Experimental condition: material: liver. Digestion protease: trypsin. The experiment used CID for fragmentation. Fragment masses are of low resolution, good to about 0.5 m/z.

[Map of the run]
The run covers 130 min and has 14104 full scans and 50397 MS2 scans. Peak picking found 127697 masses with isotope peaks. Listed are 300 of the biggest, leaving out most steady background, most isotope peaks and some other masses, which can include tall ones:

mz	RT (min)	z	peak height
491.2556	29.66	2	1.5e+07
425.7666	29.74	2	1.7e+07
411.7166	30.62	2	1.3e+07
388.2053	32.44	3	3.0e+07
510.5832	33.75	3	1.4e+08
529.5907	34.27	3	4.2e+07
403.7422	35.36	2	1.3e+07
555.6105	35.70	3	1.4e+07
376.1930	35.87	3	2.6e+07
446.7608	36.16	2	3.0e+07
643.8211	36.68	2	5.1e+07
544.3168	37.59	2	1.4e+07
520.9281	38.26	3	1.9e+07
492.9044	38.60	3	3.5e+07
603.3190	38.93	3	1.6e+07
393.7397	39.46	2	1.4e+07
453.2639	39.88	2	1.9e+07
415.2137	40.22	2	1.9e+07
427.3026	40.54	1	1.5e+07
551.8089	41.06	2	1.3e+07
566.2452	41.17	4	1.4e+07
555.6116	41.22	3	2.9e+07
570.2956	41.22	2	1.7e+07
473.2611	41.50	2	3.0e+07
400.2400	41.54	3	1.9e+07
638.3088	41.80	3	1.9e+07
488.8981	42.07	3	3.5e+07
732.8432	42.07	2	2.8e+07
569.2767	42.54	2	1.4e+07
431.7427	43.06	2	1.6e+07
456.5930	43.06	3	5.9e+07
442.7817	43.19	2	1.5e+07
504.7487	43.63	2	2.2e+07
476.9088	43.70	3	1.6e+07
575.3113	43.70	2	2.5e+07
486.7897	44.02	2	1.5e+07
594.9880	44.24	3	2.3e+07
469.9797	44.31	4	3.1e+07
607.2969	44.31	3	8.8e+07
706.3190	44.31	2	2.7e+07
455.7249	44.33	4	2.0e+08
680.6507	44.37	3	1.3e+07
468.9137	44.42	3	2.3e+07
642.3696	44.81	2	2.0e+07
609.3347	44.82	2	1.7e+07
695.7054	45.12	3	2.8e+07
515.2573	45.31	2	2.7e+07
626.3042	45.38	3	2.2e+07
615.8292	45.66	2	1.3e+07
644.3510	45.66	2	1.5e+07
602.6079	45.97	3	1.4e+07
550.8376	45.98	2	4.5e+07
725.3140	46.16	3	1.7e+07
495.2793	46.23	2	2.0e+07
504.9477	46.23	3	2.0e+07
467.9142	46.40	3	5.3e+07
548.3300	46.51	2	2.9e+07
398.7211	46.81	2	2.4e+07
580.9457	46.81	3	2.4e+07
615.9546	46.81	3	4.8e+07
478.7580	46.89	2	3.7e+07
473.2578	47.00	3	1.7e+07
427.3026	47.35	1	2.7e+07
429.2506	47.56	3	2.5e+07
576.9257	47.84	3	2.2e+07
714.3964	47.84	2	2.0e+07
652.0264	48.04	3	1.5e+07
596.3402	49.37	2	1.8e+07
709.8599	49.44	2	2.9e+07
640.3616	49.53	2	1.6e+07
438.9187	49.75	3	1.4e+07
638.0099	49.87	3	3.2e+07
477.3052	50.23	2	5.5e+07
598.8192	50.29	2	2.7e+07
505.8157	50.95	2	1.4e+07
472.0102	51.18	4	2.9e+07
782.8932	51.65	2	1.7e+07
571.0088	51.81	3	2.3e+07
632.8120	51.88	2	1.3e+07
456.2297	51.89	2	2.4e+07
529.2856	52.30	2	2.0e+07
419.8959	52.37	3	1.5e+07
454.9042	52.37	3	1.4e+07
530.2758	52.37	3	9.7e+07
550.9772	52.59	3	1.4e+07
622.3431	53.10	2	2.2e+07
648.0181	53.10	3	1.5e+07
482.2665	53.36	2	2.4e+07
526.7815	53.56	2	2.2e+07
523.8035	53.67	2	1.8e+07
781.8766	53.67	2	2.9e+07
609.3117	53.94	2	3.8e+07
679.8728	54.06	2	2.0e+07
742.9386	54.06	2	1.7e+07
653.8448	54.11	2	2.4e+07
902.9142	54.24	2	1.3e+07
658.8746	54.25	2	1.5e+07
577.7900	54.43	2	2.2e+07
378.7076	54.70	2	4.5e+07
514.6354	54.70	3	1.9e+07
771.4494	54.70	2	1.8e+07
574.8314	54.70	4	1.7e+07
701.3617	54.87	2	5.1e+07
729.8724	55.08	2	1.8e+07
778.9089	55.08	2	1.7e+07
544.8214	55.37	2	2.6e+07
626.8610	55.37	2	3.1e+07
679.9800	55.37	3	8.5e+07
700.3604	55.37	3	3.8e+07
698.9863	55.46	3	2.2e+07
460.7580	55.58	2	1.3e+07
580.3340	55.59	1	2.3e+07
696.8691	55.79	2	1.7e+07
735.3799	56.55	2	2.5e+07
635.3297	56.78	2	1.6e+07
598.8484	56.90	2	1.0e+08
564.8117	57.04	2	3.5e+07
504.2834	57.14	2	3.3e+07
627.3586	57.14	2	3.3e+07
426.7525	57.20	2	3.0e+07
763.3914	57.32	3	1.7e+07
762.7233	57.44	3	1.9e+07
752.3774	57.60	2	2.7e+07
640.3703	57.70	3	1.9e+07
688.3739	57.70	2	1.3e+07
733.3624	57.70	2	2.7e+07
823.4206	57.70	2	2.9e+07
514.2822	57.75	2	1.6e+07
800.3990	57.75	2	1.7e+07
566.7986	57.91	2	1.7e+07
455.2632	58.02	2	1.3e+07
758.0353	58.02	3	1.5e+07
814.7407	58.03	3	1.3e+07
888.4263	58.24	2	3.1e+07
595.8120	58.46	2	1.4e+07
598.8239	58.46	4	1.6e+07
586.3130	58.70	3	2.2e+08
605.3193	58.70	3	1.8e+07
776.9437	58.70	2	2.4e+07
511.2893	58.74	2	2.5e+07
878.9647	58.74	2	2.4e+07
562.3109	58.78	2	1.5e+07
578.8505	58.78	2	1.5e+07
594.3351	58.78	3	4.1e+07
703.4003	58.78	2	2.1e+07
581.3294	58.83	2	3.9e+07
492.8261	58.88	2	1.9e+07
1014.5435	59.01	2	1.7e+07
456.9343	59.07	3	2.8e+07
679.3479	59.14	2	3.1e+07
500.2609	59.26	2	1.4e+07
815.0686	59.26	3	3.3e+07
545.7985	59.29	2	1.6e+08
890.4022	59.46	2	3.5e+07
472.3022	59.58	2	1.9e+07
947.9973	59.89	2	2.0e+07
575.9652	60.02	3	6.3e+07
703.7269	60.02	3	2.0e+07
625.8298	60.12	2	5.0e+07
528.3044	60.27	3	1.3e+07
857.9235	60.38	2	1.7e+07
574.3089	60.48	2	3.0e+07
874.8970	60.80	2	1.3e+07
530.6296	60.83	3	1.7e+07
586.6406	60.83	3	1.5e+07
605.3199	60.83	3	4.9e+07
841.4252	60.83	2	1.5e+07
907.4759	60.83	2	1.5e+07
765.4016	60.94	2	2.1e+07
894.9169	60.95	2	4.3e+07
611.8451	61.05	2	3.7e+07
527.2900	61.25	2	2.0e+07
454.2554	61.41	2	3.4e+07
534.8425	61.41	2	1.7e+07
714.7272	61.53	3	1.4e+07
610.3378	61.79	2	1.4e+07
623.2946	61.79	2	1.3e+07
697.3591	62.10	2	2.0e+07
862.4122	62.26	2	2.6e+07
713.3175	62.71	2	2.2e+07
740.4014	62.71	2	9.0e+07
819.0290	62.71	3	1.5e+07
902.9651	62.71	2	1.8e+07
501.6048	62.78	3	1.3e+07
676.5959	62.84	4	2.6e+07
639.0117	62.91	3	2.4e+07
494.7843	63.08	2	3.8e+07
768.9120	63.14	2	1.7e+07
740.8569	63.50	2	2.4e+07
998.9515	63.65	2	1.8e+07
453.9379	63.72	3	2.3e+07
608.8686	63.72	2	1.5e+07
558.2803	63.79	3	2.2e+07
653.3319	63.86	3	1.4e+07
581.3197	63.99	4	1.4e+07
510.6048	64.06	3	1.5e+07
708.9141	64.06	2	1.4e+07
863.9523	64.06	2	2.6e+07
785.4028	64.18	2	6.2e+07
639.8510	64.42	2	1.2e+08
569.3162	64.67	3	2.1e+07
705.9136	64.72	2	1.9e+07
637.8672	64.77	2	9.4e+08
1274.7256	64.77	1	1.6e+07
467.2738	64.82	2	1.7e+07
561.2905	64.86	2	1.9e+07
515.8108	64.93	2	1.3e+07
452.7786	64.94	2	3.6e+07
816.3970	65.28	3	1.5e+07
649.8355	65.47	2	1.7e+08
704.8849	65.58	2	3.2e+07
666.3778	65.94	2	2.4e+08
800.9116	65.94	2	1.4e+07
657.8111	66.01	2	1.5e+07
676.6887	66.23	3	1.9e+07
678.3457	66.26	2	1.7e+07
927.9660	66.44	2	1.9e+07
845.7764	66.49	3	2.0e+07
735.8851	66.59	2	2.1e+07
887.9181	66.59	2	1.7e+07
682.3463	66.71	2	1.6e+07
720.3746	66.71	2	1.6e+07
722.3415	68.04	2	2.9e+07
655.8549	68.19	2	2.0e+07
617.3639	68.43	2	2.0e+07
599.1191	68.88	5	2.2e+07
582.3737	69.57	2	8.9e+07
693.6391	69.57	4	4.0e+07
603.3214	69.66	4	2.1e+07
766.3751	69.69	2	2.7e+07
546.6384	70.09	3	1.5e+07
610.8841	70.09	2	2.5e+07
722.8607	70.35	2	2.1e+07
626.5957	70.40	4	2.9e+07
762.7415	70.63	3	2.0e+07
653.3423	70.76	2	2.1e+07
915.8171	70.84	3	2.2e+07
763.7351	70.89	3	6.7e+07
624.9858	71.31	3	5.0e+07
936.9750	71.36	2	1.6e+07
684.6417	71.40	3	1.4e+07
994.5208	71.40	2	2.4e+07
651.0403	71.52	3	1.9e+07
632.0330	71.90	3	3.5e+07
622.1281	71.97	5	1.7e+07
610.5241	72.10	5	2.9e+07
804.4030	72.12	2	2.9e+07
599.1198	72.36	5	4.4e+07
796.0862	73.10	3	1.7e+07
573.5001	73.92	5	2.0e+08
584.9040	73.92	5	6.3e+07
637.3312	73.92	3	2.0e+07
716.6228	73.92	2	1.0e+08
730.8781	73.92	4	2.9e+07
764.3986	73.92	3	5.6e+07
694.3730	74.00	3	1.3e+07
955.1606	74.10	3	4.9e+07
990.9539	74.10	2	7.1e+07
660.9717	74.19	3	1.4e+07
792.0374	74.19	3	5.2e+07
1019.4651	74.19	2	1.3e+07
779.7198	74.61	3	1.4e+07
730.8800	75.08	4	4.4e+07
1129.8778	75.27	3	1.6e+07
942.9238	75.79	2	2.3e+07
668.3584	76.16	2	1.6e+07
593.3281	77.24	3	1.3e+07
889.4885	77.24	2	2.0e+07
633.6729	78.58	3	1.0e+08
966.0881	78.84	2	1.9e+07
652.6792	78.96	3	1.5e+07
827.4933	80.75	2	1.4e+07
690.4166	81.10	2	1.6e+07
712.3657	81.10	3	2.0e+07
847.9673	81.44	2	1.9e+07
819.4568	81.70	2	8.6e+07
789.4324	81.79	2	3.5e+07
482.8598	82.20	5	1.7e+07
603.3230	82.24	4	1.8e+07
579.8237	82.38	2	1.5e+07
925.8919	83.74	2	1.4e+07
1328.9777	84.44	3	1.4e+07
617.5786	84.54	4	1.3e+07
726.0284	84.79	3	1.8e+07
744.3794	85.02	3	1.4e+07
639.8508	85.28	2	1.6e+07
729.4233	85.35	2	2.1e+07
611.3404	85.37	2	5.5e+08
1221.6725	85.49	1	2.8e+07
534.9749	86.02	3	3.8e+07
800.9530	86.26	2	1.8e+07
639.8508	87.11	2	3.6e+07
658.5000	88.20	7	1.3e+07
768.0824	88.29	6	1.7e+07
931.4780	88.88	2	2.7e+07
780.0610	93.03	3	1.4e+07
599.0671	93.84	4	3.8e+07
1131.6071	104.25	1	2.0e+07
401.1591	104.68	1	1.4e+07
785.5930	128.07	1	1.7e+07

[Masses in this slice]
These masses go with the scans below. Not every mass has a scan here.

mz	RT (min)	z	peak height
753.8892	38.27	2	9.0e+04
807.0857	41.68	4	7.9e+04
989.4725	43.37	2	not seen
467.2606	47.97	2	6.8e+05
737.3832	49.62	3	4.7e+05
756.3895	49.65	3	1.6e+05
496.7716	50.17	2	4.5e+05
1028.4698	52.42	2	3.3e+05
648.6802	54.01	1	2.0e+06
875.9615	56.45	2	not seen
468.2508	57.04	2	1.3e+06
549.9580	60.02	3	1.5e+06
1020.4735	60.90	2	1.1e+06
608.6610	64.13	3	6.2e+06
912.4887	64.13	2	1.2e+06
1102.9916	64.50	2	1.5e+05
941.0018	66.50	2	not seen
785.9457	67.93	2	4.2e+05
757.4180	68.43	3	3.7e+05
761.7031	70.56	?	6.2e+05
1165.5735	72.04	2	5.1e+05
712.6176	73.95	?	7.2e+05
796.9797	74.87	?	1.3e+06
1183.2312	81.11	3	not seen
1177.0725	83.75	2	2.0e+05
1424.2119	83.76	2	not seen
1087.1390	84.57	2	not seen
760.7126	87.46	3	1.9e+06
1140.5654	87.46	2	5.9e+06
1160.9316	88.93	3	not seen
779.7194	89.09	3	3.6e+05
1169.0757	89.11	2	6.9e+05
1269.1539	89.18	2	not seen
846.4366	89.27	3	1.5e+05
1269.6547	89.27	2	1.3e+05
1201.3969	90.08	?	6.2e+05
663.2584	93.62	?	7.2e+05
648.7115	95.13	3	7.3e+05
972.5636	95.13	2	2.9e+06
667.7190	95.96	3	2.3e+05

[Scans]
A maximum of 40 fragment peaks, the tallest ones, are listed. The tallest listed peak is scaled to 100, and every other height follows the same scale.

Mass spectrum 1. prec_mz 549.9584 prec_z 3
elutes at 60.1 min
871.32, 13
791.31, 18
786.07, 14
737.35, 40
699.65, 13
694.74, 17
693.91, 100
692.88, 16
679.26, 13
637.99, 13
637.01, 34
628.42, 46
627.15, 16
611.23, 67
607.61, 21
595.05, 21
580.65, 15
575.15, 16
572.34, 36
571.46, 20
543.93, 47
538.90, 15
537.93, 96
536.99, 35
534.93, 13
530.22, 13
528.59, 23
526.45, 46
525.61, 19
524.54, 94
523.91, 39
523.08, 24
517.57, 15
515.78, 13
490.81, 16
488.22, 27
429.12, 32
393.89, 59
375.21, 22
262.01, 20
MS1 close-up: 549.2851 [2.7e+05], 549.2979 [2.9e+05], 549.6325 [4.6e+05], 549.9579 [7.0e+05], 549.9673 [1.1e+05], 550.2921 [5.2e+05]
Sequences that fit:
* [Carbamidomethyl]-RAFPAWADTSILSR, favoured, 70%
Matched peaks: 262.01 [y2]; 375.21 [y3]; 393.89 [b6++]; 429.12 [b7++]; 488.22 [y4]; 524.54 [y9++]; 536.99 [b9++]; 543.93 [parent-H2O+++]; 575.15 [y5]; 580.65 [b10++]; 628.42 [b11-H2O++]; 637.01 [b11++]; 693.91 [b12++]; 737.35 [b13++]; 791.31 [y7]

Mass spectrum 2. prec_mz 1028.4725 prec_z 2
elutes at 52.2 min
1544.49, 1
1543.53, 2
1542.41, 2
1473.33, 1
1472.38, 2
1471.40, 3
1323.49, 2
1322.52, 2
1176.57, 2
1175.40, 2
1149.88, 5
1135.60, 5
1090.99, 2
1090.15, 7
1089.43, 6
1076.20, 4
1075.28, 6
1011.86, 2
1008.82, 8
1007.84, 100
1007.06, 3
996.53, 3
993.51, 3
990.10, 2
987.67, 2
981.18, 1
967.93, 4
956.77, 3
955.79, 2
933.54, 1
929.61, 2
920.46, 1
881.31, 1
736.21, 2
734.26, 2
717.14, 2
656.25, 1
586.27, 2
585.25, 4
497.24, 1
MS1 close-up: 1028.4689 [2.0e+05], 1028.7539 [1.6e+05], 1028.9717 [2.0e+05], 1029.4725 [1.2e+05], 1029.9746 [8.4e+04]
Sequences that fit:
* [Carbamidomethyl]-AANEAGYFNEEM[Oxidation]APIEVK, outside chance, 30%
Matched peaks: 585.25 [y5]; 586.27 [y5 M+1]; 656.25 [y6]; 717.14 [b7-NH3]; 1175.40 [y10]; 1176.57 [y10 M+1]; 1471.40 [b13]; 1472.38 [b13 M+1]

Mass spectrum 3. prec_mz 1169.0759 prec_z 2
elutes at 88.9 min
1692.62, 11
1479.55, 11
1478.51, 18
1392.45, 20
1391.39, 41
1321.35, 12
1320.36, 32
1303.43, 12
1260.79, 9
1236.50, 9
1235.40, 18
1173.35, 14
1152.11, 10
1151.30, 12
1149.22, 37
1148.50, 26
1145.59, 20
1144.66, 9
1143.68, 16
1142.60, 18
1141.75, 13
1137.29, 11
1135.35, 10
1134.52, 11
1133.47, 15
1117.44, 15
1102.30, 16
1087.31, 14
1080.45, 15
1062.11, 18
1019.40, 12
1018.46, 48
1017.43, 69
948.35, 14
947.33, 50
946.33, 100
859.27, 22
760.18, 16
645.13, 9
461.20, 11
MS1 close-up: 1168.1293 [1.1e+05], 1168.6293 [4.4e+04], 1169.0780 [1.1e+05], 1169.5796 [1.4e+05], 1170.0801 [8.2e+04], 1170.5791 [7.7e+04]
Sequences that fit:
* [Carbamidomethyl]-DMDLIDVNEAFAPQFLSVQK, outside chance, 35%
Matched peaks: 461.20 [y4]; 645.13 [b5]; 760.18 [b6]; 859.27 [b7]; 946.33 [y8]; 947.33 [y8 M+1]; 1017.43 [y9]; 1018.46 [y9 M+1]; 1102.30 [b9]; 1173.35 [b10]; 1235.40 [y11]; 1236.50 [y11 M+1]; 1303.43 [b11-NH3]; 1320.36 [b11]; 1321.35 [b11 M+1]; 1391.39 [b12]; 1392.45 [b12 M+1]; 1478.51 [y13]; 1479.55 [y13 M+1]; 1692.62 [y15]

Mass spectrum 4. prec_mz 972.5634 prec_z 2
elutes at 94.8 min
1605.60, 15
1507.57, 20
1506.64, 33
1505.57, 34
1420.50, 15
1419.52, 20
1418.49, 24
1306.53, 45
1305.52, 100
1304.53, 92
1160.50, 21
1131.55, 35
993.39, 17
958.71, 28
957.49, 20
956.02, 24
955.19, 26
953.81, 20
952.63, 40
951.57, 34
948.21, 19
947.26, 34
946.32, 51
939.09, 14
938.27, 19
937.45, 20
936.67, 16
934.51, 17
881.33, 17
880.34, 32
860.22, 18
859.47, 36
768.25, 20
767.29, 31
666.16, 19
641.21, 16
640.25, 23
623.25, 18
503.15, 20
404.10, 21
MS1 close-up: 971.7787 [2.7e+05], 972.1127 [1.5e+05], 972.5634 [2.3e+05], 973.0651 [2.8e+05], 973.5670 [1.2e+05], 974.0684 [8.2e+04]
Sequences that fit:
* LLIVSNPVDILTYVAWK, probable, 95%
Matched peaks: 404.10 [y3]; 503.15 [y4]; 623.25 [b6-NH3]; 640.25 [b6]; 666.16 [y5]; 767.29 [y6]; 768.25 [y6 M+1]; 859.47 [y15++]; 880.34 [y7]; 881.33 [y7 M+1]; 951.57 [b9]; 993.39 [y8]; 1160.50 [b11-NH3]; 1304.53 [y11]; 1418.49 [y12]; 1419.52 [y12 M+1]; 1505.57 [y13]; 1506.64 [y13 M+1]

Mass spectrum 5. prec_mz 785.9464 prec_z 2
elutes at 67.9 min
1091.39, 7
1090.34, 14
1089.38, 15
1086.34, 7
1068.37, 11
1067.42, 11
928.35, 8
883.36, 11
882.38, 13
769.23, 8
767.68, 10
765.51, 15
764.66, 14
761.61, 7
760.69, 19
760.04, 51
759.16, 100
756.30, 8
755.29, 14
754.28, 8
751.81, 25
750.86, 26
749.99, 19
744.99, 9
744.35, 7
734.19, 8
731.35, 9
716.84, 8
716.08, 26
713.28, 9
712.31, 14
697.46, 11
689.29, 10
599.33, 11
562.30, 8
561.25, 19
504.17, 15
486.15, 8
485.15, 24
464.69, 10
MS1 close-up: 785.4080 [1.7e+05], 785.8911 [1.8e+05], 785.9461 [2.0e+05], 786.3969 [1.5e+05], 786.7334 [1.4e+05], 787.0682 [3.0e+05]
Sequences that fit:
* [Carbamidomethyl]-VEIEAIAVQGPFIK, outside chance, 35%
Matched peaks: 504.17 [y4]; 561.25 [y5]; 562.30 [y5 M+1]; 599.33 [b5]; 689.29 [y6]; 712.31 [b6]; 713.28 [b6 M+1]; 755.29 [a7]; 882.38 [b8]; 1067.42 [b10]

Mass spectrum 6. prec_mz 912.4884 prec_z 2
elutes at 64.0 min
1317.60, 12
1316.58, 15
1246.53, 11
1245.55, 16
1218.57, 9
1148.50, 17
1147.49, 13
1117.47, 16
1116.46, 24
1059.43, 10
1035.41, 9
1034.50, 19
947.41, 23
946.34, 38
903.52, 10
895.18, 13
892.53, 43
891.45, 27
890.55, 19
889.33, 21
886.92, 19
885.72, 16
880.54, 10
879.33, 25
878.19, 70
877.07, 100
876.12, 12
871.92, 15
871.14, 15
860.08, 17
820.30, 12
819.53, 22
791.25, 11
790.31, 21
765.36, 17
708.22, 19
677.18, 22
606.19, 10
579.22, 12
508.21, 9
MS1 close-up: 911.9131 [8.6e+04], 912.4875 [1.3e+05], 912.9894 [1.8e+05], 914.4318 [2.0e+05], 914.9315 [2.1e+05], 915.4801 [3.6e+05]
Sequences that fit:
* VSHALAEGLGVIAC[Carbamidomethyl]IGEK, secure, 99%
Matched peaks: 508.21 [b5]; 579.22 [b6]; 606.19 [y5]; 677.18 [y6]; 708.22 [b7]; 765.36 [b8]; 790.31 [y7]; 791.25 [y7 M+1]; 819.53 [y16++]; 889.33 [y8]; 903.52 [parent-H2O++]; 946.34 [y9]; 947.41 [y9 M+1]; 1034.50 [b11]; 1035.41 [b11 M+1]; 1059.43 [y10]; 1116.46 [y11]; 1117.47 [y11 M+1]; 1147.49 [b12]; 1218.57 [b13]; 1245.55 [y12]; 1246.53 [y12 M+1]; 1316.58 [y13]; 1317.60 [y13 M+1]

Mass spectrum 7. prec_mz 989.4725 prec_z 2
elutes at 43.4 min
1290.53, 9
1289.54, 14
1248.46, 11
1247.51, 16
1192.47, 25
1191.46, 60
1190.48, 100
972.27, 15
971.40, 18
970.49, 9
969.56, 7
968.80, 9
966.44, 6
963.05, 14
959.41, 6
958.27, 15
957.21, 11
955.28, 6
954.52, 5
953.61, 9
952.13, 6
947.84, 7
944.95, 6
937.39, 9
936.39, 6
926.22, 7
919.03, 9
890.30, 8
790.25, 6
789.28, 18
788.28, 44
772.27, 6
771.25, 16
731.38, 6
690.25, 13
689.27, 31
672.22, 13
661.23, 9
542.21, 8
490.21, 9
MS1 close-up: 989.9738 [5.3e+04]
Sequences that fit:
* [Carbamidomethyl]-AAVDAGFVPNDM[Oxidation]QVGQTGK, outside chance, 35%
Matched peaks: 490.21 [y5]; 542.21 [b6]; 661.23 [a7]; 672.22 [b7-NH3]; 689.27 [b7]; 690.25 [b7 M+1]; 788.28 [b8]; 789.28 [b8 M+1]; 971.40 [a10]; 1190.48 [y11]; 1191.46 [y11 M+1]; 1289.54 [y12]; 1290.53 [y12 M+1]

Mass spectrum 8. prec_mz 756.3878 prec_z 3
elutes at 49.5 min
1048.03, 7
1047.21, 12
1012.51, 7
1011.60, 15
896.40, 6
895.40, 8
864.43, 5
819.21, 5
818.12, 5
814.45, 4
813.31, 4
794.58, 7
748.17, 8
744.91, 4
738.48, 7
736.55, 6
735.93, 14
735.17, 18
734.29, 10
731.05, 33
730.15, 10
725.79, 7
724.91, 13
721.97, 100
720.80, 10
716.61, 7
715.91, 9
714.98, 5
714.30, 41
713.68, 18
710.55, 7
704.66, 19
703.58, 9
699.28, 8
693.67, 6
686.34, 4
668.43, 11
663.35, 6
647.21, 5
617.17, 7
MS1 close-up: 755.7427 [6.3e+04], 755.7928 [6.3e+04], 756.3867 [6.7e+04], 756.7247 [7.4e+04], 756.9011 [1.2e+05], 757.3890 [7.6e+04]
Sequences that fit:
* [Carbamidomethyl]-AGESVLVHGASGGVGLATC[Carbamidomethyl]QIAR, outside chance, 35%
Matched peaks: 647.21 [y5]; 668.43 [b15++]; 715.91 [b16-H2O++]; 724.91 [b16++]; 1011.60 [b21++]; 1047.21 [b22++]

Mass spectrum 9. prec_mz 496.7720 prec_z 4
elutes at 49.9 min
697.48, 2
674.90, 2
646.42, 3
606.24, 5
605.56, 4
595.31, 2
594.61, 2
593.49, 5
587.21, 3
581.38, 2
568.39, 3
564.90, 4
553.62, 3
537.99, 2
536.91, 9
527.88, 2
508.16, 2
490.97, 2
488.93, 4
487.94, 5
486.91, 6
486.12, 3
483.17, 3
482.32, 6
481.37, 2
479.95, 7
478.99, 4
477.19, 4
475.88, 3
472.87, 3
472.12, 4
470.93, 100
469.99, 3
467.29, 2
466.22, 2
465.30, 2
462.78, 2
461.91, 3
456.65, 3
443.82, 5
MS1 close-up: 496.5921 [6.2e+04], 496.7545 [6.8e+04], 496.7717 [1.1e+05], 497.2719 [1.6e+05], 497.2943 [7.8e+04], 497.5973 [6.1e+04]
Sequences that fit:
* ALHGEQYLE[Carbamidomethyl]LYKPLPR, outside chance, 25%
* [Carbamidomethyl]-ALHGEQYLELYKPLPR, outside chance, 10%
Positional isomers that this scan does not fully resolve.
Matched peaks (best match): 482.32 [y4]; 508.16 [b5]; 536.91 [y8++]

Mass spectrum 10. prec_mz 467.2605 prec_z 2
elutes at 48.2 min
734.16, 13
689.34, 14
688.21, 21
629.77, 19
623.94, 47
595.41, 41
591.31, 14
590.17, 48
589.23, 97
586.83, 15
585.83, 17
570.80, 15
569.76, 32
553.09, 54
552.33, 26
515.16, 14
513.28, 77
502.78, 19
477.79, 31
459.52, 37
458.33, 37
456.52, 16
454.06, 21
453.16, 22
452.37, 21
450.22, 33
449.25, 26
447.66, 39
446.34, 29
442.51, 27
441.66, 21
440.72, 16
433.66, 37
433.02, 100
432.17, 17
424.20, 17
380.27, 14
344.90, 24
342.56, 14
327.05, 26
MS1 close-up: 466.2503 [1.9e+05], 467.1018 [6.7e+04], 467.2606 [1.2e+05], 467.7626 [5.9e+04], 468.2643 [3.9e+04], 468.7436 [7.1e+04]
Sequences that fit:
* [Carbamidomethyl]-TSVPFLGR, outside chance, 35%
Matched peaks: 327.05 [b3-H2O or y3-H2O]; 344.90 [b3 or y3]; 458.33 [parent-H2O++]; 589.23 [y5]; 590.17 [y5 M+1]; 688.21 [y6]

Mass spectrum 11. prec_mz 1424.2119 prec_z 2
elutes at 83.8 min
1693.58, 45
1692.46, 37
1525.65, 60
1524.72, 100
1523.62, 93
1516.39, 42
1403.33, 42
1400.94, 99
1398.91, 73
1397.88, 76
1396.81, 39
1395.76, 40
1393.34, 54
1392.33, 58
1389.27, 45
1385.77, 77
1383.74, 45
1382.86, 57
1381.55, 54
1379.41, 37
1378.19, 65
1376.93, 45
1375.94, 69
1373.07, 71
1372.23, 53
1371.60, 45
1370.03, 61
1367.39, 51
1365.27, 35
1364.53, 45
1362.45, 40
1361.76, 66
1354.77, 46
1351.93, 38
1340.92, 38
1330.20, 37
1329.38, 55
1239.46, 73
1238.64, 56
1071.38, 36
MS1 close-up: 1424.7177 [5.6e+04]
Sequences that fit:
* [Carbamidomethyl]-AQDTAELFFEDVRLPANALLGEENK, outside chance, 30%
Matched peaks: 1238.64 [y22++]; 1523.62 [y14]; 1524.72 [y14 M+1]

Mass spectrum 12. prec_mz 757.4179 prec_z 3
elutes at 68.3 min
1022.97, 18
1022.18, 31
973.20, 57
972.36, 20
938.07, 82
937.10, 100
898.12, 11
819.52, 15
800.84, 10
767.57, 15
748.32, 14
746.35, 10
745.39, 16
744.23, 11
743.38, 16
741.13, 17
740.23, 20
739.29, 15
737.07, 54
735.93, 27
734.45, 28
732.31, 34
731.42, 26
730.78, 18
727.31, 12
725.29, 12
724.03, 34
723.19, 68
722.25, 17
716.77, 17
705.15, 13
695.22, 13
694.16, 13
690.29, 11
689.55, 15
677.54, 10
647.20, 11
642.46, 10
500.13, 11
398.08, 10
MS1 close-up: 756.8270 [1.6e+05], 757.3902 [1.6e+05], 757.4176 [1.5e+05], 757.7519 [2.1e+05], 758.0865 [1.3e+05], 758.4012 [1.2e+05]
Sequences that fit:
* LNVAPVSDIIE[Carbamidomethyl]IKSPDTFVR, outside chance, 15%
* LNVAPVSD[Carbamidomethyl]IIEIKSPDTFVR, outside chance, 10%
* LNVAPVSDIIEIK[Carbamidomethyl]SPDTFVR, outside chance, 10%
Positional isomers that this scan does not fully resolve.
Matched peaks (best match): 734.45 [y6]; 937.10 [y16++]; 1022.18 [y18++]

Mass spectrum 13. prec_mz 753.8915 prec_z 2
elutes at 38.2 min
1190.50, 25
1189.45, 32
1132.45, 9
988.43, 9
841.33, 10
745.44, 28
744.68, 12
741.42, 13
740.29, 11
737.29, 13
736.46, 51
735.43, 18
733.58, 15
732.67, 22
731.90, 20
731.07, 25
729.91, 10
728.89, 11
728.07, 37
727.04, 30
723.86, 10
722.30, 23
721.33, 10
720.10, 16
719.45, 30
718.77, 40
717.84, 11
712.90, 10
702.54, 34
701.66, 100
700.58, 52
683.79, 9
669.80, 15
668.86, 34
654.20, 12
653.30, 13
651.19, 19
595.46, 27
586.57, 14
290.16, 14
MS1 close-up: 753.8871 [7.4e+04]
Sequences that fit:
* [Carbamidomethyl]-LFGGSFTHQASVAK, probable, 85%
Matched peaks: 290.16 [a2]; 595.46 [y12++]; 668.86 [y13++]; 722.30 [y7-H2O]; 740.29 [y7]; 841.33 [y8]; 988.43 [y9]; 1132.45 [y11]; 1189.45 [y12]

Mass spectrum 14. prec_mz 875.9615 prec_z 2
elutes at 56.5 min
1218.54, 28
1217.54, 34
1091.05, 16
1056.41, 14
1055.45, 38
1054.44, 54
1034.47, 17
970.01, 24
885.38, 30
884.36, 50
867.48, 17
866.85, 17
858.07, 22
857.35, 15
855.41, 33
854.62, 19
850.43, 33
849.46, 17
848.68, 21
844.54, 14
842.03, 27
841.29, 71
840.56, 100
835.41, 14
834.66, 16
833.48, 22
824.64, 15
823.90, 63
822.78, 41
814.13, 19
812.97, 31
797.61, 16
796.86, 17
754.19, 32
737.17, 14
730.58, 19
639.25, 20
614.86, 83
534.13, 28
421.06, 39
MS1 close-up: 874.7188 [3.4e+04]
Sequences that fit:
* [Carbamidomethyl]-YAEIYGISSAHTLLR, uncertain, 60%
Matched peaks: 421.06 [b3]; 534.13 [b4]; 639.25 [y5]; 730.58 [y13++]; 737.17 [b6-NH3]; 754.19 [b6]; 866.85 [parent-H2O++]; 884.36 [y8]; 885.38 [y8 M+1]; 1054.44 [y10]; 1055.45 [y10 M+1]; 1217.54 [y11]; 1218.54 [y11 M+1]

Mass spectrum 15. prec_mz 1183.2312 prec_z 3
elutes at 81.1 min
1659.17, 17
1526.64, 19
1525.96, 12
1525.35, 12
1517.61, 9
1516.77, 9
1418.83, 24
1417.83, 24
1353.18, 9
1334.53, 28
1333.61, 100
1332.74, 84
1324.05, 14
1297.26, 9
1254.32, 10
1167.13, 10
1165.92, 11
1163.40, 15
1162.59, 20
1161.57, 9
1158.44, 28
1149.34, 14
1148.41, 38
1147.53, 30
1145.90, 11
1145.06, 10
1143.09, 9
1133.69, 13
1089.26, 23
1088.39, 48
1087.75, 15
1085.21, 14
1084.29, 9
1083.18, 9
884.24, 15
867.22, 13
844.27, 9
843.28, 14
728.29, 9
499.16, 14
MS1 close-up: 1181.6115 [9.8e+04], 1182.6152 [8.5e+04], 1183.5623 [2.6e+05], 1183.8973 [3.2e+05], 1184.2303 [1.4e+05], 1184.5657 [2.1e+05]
Sequences that fit:
* N[Deamidated]GNPNSEGLPSWPVLDHDEQYLQLDTQPAVGR, uncertain, 50%
* NGNPN[Deamidated]SEGLPSWPVLDHDEQYLQLDTQPAVGR, outside chance, 15%
* NGN[Deamidated]PNSEGLPSWPVLDHDEQYLQLDTQPAVGR, outside chance, 15%
Positional isomers that this scan does not fully resolve.
Matched peaks (best match): 499.16 [y5]; 728.29 [y7]; 843.28 [y8]; 844.27 [y8 M+1]; 867.22 [b9-NH3 or y15++]; 884.24 [b9]; 1084.29 [y10]; 1145.06 [y31+++]; 1147.53 [y20++]; 1254.32 [b12]; 1332.74 [y23++]; 1333.61 [b13-H2O]; 1334.53 [b13-H2O M+1]; 1353.18 [b24++]; 1417.83 [y25++]; 1525.35 [b27++]; 1525.96 [y27++]; 1659.17 [b30++]

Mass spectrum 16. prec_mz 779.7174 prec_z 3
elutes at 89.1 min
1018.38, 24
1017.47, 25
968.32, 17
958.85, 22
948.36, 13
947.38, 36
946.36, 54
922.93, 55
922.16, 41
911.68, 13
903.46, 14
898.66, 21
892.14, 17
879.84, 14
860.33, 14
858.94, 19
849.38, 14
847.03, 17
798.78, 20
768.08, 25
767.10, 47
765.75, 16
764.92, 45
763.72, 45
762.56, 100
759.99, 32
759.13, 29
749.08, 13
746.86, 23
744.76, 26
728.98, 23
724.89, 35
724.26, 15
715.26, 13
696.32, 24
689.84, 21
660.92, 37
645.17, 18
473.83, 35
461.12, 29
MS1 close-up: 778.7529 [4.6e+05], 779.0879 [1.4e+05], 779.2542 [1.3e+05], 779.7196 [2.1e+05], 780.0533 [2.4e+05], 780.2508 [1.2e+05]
Sequences that fit:
* [Carbamidomethyl]-DMDLIDVNEAFAPQFLSVQK, outside chance, 25%
Matched peaks: 461.12 [y4]; 473.83 [y8++]; 645.17 [b5]; 660.92 [b11++]; 696.32 [b12++]; 744.76 [b13++]; 759.99 [b6]; 847.03 [y15++]; 849.38 [y7]; 903.46 [y16++]; 946.36 [y8]; 947.38 [y8 M+1]; 1017.47 [y9 or y18++]

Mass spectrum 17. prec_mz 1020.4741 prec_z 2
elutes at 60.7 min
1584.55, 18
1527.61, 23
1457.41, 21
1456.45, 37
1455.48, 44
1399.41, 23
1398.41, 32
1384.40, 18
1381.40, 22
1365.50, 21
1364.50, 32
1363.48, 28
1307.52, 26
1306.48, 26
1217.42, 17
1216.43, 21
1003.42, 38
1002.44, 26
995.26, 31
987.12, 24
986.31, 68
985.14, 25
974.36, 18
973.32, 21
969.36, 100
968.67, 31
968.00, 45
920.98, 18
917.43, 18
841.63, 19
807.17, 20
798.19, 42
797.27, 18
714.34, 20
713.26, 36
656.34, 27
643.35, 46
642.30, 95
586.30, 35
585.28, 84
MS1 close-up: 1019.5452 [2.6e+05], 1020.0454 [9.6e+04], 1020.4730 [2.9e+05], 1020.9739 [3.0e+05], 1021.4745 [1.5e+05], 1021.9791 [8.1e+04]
Sequences that fit: unknown

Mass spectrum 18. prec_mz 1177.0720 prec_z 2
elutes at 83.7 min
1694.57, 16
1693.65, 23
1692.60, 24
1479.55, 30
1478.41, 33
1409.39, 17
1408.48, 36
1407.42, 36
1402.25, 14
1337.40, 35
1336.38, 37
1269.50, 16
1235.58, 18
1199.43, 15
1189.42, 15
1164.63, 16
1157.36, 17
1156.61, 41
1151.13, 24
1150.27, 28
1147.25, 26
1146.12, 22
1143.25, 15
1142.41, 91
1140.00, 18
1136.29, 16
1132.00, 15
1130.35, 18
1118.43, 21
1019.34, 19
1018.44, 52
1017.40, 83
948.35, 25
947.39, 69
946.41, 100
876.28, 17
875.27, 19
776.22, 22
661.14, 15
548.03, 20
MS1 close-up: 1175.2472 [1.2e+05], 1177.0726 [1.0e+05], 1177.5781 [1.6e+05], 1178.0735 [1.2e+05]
Sequences that fit:
* [Carbamidomethyl]-DM[Oxidation]DLIDVNEAFAPQFLSVQK, uncertain, 40%
Matched peaks: 548.03 [b4]; 661.14 [b5]; 776.22 [b6]; 875.27 [b7]; 946.41 [y8]; 947.39 [y8 M+1]; 1017.40 [y9]; 1018.44 [y9 M+1]; 1118.43 [b9]; 1164.63 [y10]; 1189.42 [b10]; 1235.58 [y11]; 1336.38 [b11]; 1337.40 [b11 M+1]; 1407.42 [b12]; 1408.48 [b12 M+1]; 1478.41 [y13]; 1479.55 [y13 M+1]; 1692.60 [y15]; 1693.65 [y15 M+1]

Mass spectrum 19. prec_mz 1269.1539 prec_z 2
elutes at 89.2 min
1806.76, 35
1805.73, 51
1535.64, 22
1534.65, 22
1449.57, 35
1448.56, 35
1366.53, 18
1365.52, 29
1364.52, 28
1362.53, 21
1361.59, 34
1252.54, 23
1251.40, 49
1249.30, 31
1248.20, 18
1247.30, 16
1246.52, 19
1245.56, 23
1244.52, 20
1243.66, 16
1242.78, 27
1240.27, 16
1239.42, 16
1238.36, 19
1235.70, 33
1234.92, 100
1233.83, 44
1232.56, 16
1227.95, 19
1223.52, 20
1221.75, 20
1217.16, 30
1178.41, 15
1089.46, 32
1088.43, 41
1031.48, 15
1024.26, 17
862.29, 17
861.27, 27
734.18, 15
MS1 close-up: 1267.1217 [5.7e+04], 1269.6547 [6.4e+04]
Sequences that fit:
* EDTNTITDLGILYGGIGATVISADK, probable, 90%
Matched peaks: 861.27 [y9]; 862.29 [y9 M+1]; 1031.48 [y11]; 1088.43 [y12]; 1089.46 [y12 M+1]; 1251.40 [y13]; 1252.54 [y13 M+1]; 1364.52 [y14]; 1365.52 [y14 M+1]; 1449.57 [b13]; 1534.65 [y16]; 1535.64 [y16 M+1]

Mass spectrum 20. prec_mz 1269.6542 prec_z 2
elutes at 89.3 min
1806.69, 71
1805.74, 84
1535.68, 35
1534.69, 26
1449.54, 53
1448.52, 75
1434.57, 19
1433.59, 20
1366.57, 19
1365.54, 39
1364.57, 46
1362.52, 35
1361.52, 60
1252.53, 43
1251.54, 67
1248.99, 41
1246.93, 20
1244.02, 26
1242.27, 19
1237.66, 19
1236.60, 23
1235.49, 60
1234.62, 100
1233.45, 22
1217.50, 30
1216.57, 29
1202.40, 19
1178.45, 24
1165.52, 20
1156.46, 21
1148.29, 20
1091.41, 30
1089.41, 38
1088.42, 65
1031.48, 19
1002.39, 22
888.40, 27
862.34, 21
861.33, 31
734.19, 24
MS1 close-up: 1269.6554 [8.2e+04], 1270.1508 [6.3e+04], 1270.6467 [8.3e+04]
Sequences that fit:
* EDTNTITDLGILYGGIGATVISADK as its M+1 isotope, probable, 90%
Matched peaks: 861.33 [y9]; 862.34 [y9 M+1]; 1031.48 [y11]; 1088.42 [y12]; 1089.41 [y12 M+1]; 1156.46 [b11-NH3]; 1233.45 [y13-H2O]; 1251.54 [y13]; 1252.53 [y13 M+1]; 1364.57 [y14]; 1365.54 [y14 M+1]; 1534.69 [y16]

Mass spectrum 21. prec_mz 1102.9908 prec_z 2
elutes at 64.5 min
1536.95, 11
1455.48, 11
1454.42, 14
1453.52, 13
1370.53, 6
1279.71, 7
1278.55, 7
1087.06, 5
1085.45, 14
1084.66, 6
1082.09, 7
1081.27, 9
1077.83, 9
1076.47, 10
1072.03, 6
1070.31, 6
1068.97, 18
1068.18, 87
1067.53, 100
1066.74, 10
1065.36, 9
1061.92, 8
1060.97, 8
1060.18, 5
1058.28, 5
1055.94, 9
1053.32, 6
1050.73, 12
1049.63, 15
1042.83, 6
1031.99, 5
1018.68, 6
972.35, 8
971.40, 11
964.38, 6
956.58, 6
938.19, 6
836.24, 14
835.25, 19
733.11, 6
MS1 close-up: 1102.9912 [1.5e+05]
Sequences that fit:
* YVWQSSPYNDEPWYNQK as its M+1 isotope, probable, 85%
Matched peaks: 835.25 [y6]; 964.38 [y7]; 971.40 [y15++]; 1453.52 [y11]; 1454.42 [y11 M+1]

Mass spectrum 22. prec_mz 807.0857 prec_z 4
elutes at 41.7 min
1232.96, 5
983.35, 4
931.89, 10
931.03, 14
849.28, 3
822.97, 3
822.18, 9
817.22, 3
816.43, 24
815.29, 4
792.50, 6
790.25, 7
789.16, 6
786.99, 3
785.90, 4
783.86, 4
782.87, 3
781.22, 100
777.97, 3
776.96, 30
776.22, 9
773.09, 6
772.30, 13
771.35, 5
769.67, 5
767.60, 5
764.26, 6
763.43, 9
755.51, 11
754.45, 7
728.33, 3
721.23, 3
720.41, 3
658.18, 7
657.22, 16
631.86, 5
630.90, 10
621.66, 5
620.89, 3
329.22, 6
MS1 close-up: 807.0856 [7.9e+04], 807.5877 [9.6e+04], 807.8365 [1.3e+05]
Sequences that fit:
* [Carbamidomethyl]-DGPMC[Carbamidomethyl]MHDNQGGAPNYYPNSFSAPEQQR, outside chance, 25%
Matched peaks: 329.22 [y5++]; 630.90 [y11++]; 657.22 [y5]; 658.18 [y5 M+1]; 728.33 [y6]; 754.45 [b14-H2O++]; 763.43 [b14++]; 815.29 [y7]

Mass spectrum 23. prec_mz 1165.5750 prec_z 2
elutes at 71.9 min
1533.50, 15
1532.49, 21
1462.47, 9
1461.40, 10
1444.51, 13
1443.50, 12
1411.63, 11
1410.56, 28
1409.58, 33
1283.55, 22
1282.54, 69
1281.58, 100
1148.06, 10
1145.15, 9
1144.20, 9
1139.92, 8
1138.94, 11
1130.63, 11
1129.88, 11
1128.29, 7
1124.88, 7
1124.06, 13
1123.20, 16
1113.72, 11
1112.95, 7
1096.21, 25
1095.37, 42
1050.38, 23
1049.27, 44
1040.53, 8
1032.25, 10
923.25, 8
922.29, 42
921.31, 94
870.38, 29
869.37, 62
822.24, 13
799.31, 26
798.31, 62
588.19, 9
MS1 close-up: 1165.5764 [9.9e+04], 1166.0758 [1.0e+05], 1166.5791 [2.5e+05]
Sequences that fit:
* [Carbamidomethyl]-AVDDSYNVQPDTVAPIWNLR, outside chance, 35%
Matched peaks: 588.19 [y4]; 798.31 [y6]; 799.31 [y6 M+1]; 822.24 [b7]; 869.37 [y7]; 870.38 [y7 M+1]; 921.31 [b8]; 922.29 [b8 M+1]; 1032.25 [b9-NH3]; 1049.27 [b9]; 1050.38 [b9 M+1]; 1128.29 [b10-H2O]; 1281.58 [y11]; 1282.54 [y11 M+1]; 1409.58 [y12]; 1410.56 [y12 M+1]; 1443.50 [b13-H2O]; 1444.51 [b13-NH3]; 1461.40 [b13]; 1462.47 [b13 M+1]; 1532.49 [b14]; 1533.50 [b14 M+1]

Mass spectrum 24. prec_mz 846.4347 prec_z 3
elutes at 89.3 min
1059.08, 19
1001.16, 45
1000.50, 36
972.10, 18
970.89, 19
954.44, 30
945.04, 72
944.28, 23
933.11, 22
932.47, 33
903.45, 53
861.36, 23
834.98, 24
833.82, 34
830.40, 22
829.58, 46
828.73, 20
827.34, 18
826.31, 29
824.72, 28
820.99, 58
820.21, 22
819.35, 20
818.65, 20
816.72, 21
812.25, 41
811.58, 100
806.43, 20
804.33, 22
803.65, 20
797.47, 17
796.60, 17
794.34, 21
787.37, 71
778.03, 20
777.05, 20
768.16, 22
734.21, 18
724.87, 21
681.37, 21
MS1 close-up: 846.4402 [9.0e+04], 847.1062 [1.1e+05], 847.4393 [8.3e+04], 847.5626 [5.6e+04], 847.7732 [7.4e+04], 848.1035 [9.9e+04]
Sequences that fit:
* EDTNTITDLGILYGGIGATVISADK, uncertain, 60%
Matched peaks: 768.16 [y16++]; 804.33 [y8]; 824.72 [y17++]; 861.36 [y9]; 903.45 [b18++]; 932.47 [y19++]

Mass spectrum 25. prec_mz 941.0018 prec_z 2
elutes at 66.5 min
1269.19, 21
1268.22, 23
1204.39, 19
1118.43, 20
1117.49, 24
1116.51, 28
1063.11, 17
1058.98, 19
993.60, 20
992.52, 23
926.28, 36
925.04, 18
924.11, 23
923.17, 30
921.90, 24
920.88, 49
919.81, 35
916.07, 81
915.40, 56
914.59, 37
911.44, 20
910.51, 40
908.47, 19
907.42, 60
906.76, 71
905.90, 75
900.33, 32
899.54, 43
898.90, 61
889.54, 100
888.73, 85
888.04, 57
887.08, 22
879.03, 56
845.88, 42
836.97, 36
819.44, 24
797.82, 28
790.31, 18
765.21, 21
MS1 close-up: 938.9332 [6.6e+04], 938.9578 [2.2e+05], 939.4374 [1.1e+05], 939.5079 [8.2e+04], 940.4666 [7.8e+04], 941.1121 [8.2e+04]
Sequences that fit: unassigned

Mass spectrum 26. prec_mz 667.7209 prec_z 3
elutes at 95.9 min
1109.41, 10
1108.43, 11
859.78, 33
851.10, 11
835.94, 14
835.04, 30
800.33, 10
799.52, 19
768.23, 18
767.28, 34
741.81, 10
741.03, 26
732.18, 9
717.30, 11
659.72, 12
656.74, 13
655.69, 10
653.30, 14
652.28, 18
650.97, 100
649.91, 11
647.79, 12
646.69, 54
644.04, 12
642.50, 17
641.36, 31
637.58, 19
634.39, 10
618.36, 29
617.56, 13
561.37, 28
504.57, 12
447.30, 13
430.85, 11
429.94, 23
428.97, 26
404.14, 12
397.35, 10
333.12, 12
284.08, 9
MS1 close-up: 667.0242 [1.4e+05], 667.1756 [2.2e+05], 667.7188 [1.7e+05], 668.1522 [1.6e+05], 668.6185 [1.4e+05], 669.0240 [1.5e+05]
Sequences that fit:
* [Carbamidomethyl]-LLIVSNPVDILTYVAWK, outside chance, 25%
* [Carbamidomethyl]-LIIVSNPVDILTYVAWK, outside chance, 10%
Leucine and isoleucine cannot be told apart here.
Matched peaks (best match): 284.08 [b2]; 333.12 [y2]; 397.35 [b3]; 404.14 [y3]; 447.30 [b8++]; 561.37 [b10++]; 618.36 [b11++]; 644.04 [y11-H2O++]; 741.03 [b13-H2O++]; 767.28 [y6]; 768.23 [y6 M+1]; 799.52 [b14++]; 835.04 [b15++]; 859.78 [y15++]; 1108.43 [y9]

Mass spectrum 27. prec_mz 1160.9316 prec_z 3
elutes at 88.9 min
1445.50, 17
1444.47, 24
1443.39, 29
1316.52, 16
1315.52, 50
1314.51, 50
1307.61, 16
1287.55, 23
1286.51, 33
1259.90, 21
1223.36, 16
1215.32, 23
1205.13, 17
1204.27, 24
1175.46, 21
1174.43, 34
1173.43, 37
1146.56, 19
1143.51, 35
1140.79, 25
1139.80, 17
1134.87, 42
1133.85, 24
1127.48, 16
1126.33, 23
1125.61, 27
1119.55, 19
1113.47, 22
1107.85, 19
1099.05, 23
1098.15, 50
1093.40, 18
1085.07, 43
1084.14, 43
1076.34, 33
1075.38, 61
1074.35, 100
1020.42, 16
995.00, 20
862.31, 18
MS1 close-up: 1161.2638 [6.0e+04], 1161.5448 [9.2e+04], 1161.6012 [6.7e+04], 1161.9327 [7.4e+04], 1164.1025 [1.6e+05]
Sequences that fit:
* [Carbamidomethyl]-ALQDPNVAAFMVEPIQGEAGVIVPDPGYLTGVR, outside chance, 30%
Matched peaks: 862.31 [y8]; 1074.35 [y10]; 1075.38 [y10 M+1]; 1084.14 [y21++]; 1098.15 [b21++]; 1173.43 [y11]; 1174.43 [y11 M+1]; 1204.27 [b23++]; 1215.32 [b11]; 1286.51 [y12]; 1287.55 [y12 M+1]; 1314.51 [b12]; 1315.52 [b12 M+1]; 1443.39 [b13]; 1444.47 [b13 M+1]

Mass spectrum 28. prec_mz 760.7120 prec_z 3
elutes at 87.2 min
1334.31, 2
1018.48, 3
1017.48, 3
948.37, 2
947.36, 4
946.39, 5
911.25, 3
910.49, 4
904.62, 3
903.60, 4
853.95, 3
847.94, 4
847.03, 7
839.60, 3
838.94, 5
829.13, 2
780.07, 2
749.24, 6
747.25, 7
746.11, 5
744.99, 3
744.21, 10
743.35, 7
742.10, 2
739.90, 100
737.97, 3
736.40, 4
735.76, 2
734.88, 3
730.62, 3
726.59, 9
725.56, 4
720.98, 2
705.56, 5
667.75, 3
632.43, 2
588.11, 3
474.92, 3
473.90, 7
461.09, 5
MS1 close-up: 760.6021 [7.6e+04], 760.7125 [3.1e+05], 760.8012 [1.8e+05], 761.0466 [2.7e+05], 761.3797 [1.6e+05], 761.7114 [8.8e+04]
Sequences that fit:
* DMDLIDVNEAFAPQFLSVQK, probable, 90%
Matched peaks: 461.09 [y4]; 588.11 [b5]; 667.75 [b12++]; 739.90 [y13++]; 847.03 [y15++]; 853.95 [b15++]; 903.60 [y16++]; 910.49 [b16++]; 946.39 [y8]

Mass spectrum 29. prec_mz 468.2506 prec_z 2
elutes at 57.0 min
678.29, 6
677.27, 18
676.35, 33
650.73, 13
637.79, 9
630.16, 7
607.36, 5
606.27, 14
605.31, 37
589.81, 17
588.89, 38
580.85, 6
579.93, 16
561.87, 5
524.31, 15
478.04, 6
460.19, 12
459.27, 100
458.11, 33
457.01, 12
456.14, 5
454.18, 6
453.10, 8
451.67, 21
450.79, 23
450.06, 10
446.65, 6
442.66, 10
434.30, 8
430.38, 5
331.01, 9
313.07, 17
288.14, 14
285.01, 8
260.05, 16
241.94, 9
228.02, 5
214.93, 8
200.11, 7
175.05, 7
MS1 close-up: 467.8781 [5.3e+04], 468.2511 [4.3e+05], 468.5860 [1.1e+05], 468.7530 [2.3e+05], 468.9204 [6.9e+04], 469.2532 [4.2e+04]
Sequences that fit:
* [Carbamidomethyl]-DSAFGLLR, uncertain, 50%
* D[Carbamidomethyl]SAFGLLR, outside chance, 15%
Positional isomers that this scan does not fully resolve.
Matched peaks (best match): 175.05 [y1]; 241.94 [b2-H2O]; 260.05 [b2]; 288.14 [y2]; 313.07 [b3-H2O]; 331.01 [b3]; 458.11 [y4]; 459.27 [parent-H2O++]; 478.04 [b4]; 605.31 [y5]; 606.27 [y5 M+1]; 630.16 [b6-H2O]; 676.35 [y6]; 677.27 [y6 M+1]

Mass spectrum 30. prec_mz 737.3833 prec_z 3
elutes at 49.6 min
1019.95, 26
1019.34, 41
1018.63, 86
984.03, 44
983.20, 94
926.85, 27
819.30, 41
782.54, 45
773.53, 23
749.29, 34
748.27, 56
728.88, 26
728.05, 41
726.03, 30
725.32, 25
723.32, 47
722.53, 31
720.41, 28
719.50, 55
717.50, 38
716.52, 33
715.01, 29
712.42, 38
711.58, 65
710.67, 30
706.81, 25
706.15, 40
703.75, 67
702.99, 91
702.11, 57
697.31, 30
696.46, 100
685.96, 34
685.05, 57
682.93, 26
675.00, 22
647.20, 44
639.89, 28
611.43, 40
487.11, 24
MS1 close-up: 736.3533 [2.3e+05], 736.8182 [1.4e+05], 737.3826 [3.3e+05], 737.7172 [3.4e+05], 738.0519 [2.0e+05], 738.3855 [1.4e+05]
Sequences that fit:
* AGESVLVHGASGGVGLATC[Carbamidomethyl]QIAR, probable, 90%
Matched peaks: 487.11 [y4]; 611.43 [b14++]; 639.89 [b15++]; 647.20 [y5]; 696.46 [b16++]; 748.27 [y6]; 749.29 [y6 M+1]; 773.53 [b18-H2O++]; 782.54 [b18++]; 819.30 [y7]; 926.85 [b20++]; 983.20 [b21++]; 1018.63 [b22++]

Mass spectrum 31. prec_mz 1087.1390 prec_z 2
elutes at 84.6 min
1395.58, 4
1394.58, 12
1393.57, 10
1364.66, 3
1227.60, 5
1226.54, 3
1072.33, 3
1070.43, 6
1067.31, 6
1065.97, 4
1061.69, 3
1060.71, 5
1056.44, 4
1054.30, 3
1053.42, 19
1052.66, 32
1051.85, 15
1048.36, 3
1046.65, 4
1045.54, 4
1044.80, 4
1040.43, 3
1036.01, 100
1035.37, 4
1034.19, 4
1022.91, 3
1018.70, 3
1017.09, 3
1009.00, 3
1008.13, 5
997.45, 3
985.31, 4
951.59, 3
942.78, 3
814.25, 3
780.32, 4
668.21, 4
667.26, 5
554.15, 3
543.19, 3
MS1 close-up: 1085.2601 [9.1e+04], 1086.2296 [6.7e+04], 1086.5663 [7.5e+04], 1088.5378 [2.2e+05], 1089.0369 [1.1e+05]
Sequences that fit:
* [Carbamidomethyl]-IGNLVLLPGAALGIGLTPEAAR, outside chance, 35%
Matched peaks: 543.19 [y5]; 554.15 [b5]; 667.26 [b6]; 780.32 [b7]; 814.25 [y8]; 1393.57 [y15]

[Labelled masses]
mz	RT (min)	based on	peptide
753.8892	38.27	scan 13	[Carbamidomethyl]-LFGGSFTHQASVAK
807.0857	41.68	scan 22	[Carbamidomethyl]-DGPMC[Carbamidomethyl]MHDNQGGAPNYYPNSFSAPEQQR (only a guess)
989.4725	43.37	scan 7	[Carbamidomethyl]-AAVDAGFVPNDM[Oxidation]QVGQTGK (only a guess)
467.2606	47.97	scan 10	[Carbamidomethyl]-TSVPFLGR (only a guess)
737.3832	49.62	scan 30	AGESVLVHGASGGVGLATC[Carbamidomethyl]QIAR
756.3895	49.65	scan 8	[Carbamidomethyl]-AGESVLVHGASGGVGLATC[Carbamidomethyl]QIAR (only a guess)
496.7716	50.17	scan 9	ALHGEQYLE[Carbamidomethyl]LYKPLPR (only a guess)
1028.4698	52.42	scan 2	[Carbamidomethyl]-AANEAGYFNEEM[Oxidation]APIEVK (only a guess)
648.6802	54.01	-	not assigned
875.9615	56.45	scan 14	[Carbamidomethyl]-YAEIYGISSAHTLLR (uncertain)
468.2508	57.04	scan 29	[Carbamidomethyl]-DSAFGLLR (uncertain)
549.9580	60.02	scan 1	[Carbamidomethyl]-RAFPAWADTSILSR (uncertain)
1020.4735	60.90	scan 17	not assigned
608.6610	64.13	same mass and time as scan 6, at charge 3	VSHALAEGLGVIAC[Carbamidomethyl]IGEK
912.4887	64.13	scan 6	VSHALAEGLGVIAC[Carbamidomethyl]IGEK
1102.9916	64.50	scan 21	YVWQSSPYNDEPWYNQK as its M+1 isotope
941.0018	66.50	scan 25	not assigned
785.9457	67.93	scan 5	[Carbamidomethyl]-VEIEAIAVQGPFIK (only a guess)
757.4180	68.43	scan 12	LNVAPVSDIIE[Carbamidomethyl]IKSPDTFVR (only a guess)
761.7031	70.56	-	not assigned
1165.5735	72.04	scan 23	[Carbamidomethyl]-AVDDSYNVQPDTVAPIWNLR (only a guess)
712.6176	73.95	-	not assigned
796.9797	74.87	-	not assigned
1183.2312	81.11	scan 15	N[Deamidated]GNPNSEGLPSWPVLDHDEQYLQLDTQPAVGR (uncertain)
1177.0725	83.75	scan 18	[Carbamidomethyl]-DM[Oxidation]DLIDVNEAFAPQFLSVQK (only a guess)
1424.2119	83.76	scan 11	[Carbamidomethyl]-AQDTAELFFEDVRLPANALLGEENK (only a guess)
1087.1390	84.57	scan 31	[Carbamidomethyl]-IGNLVLLPGAALGIGLTPEAAR (only a guess)
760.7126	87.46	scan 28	DMDLIDVNEAFAPQFLSVQK
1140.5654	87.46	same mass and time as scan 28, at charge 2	DMDLIDVNEAFAPQFLSVQK
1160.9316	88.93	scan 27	[Carbamidomethyl]-ALQDPNVAAFMVEPIQGEAGVIVPDPGYLTGVR (only a guess)
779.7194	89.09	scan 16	[Carbamidomethyl]-DMDLIDVNEAFAPQFLSVQK (only a guess)
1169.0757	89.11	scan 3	[Carbamidomethyl]-DMDLIDVNEAFAPQFLSVQK (only a guess)
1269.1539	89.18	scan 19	EDTNTITDLGILYGGIGATVISADK
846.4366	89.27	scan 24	EDTNTITDLGILYGGIGATVISADK (uncertain)
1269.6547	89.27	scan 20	EDTNTITDLGILYGGIGATVISADK as its M+1 isotope
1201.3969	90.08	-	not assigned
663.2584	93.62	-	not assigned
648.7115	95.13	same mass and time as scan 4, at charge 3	LLIVSNPVDILTYVAWK
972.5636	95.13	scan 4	LLIVSNPVDILTYVAWK
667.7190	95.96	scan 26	[Carbamidomethyl]-LLIVSNPVDILTYVAWK (only a guess)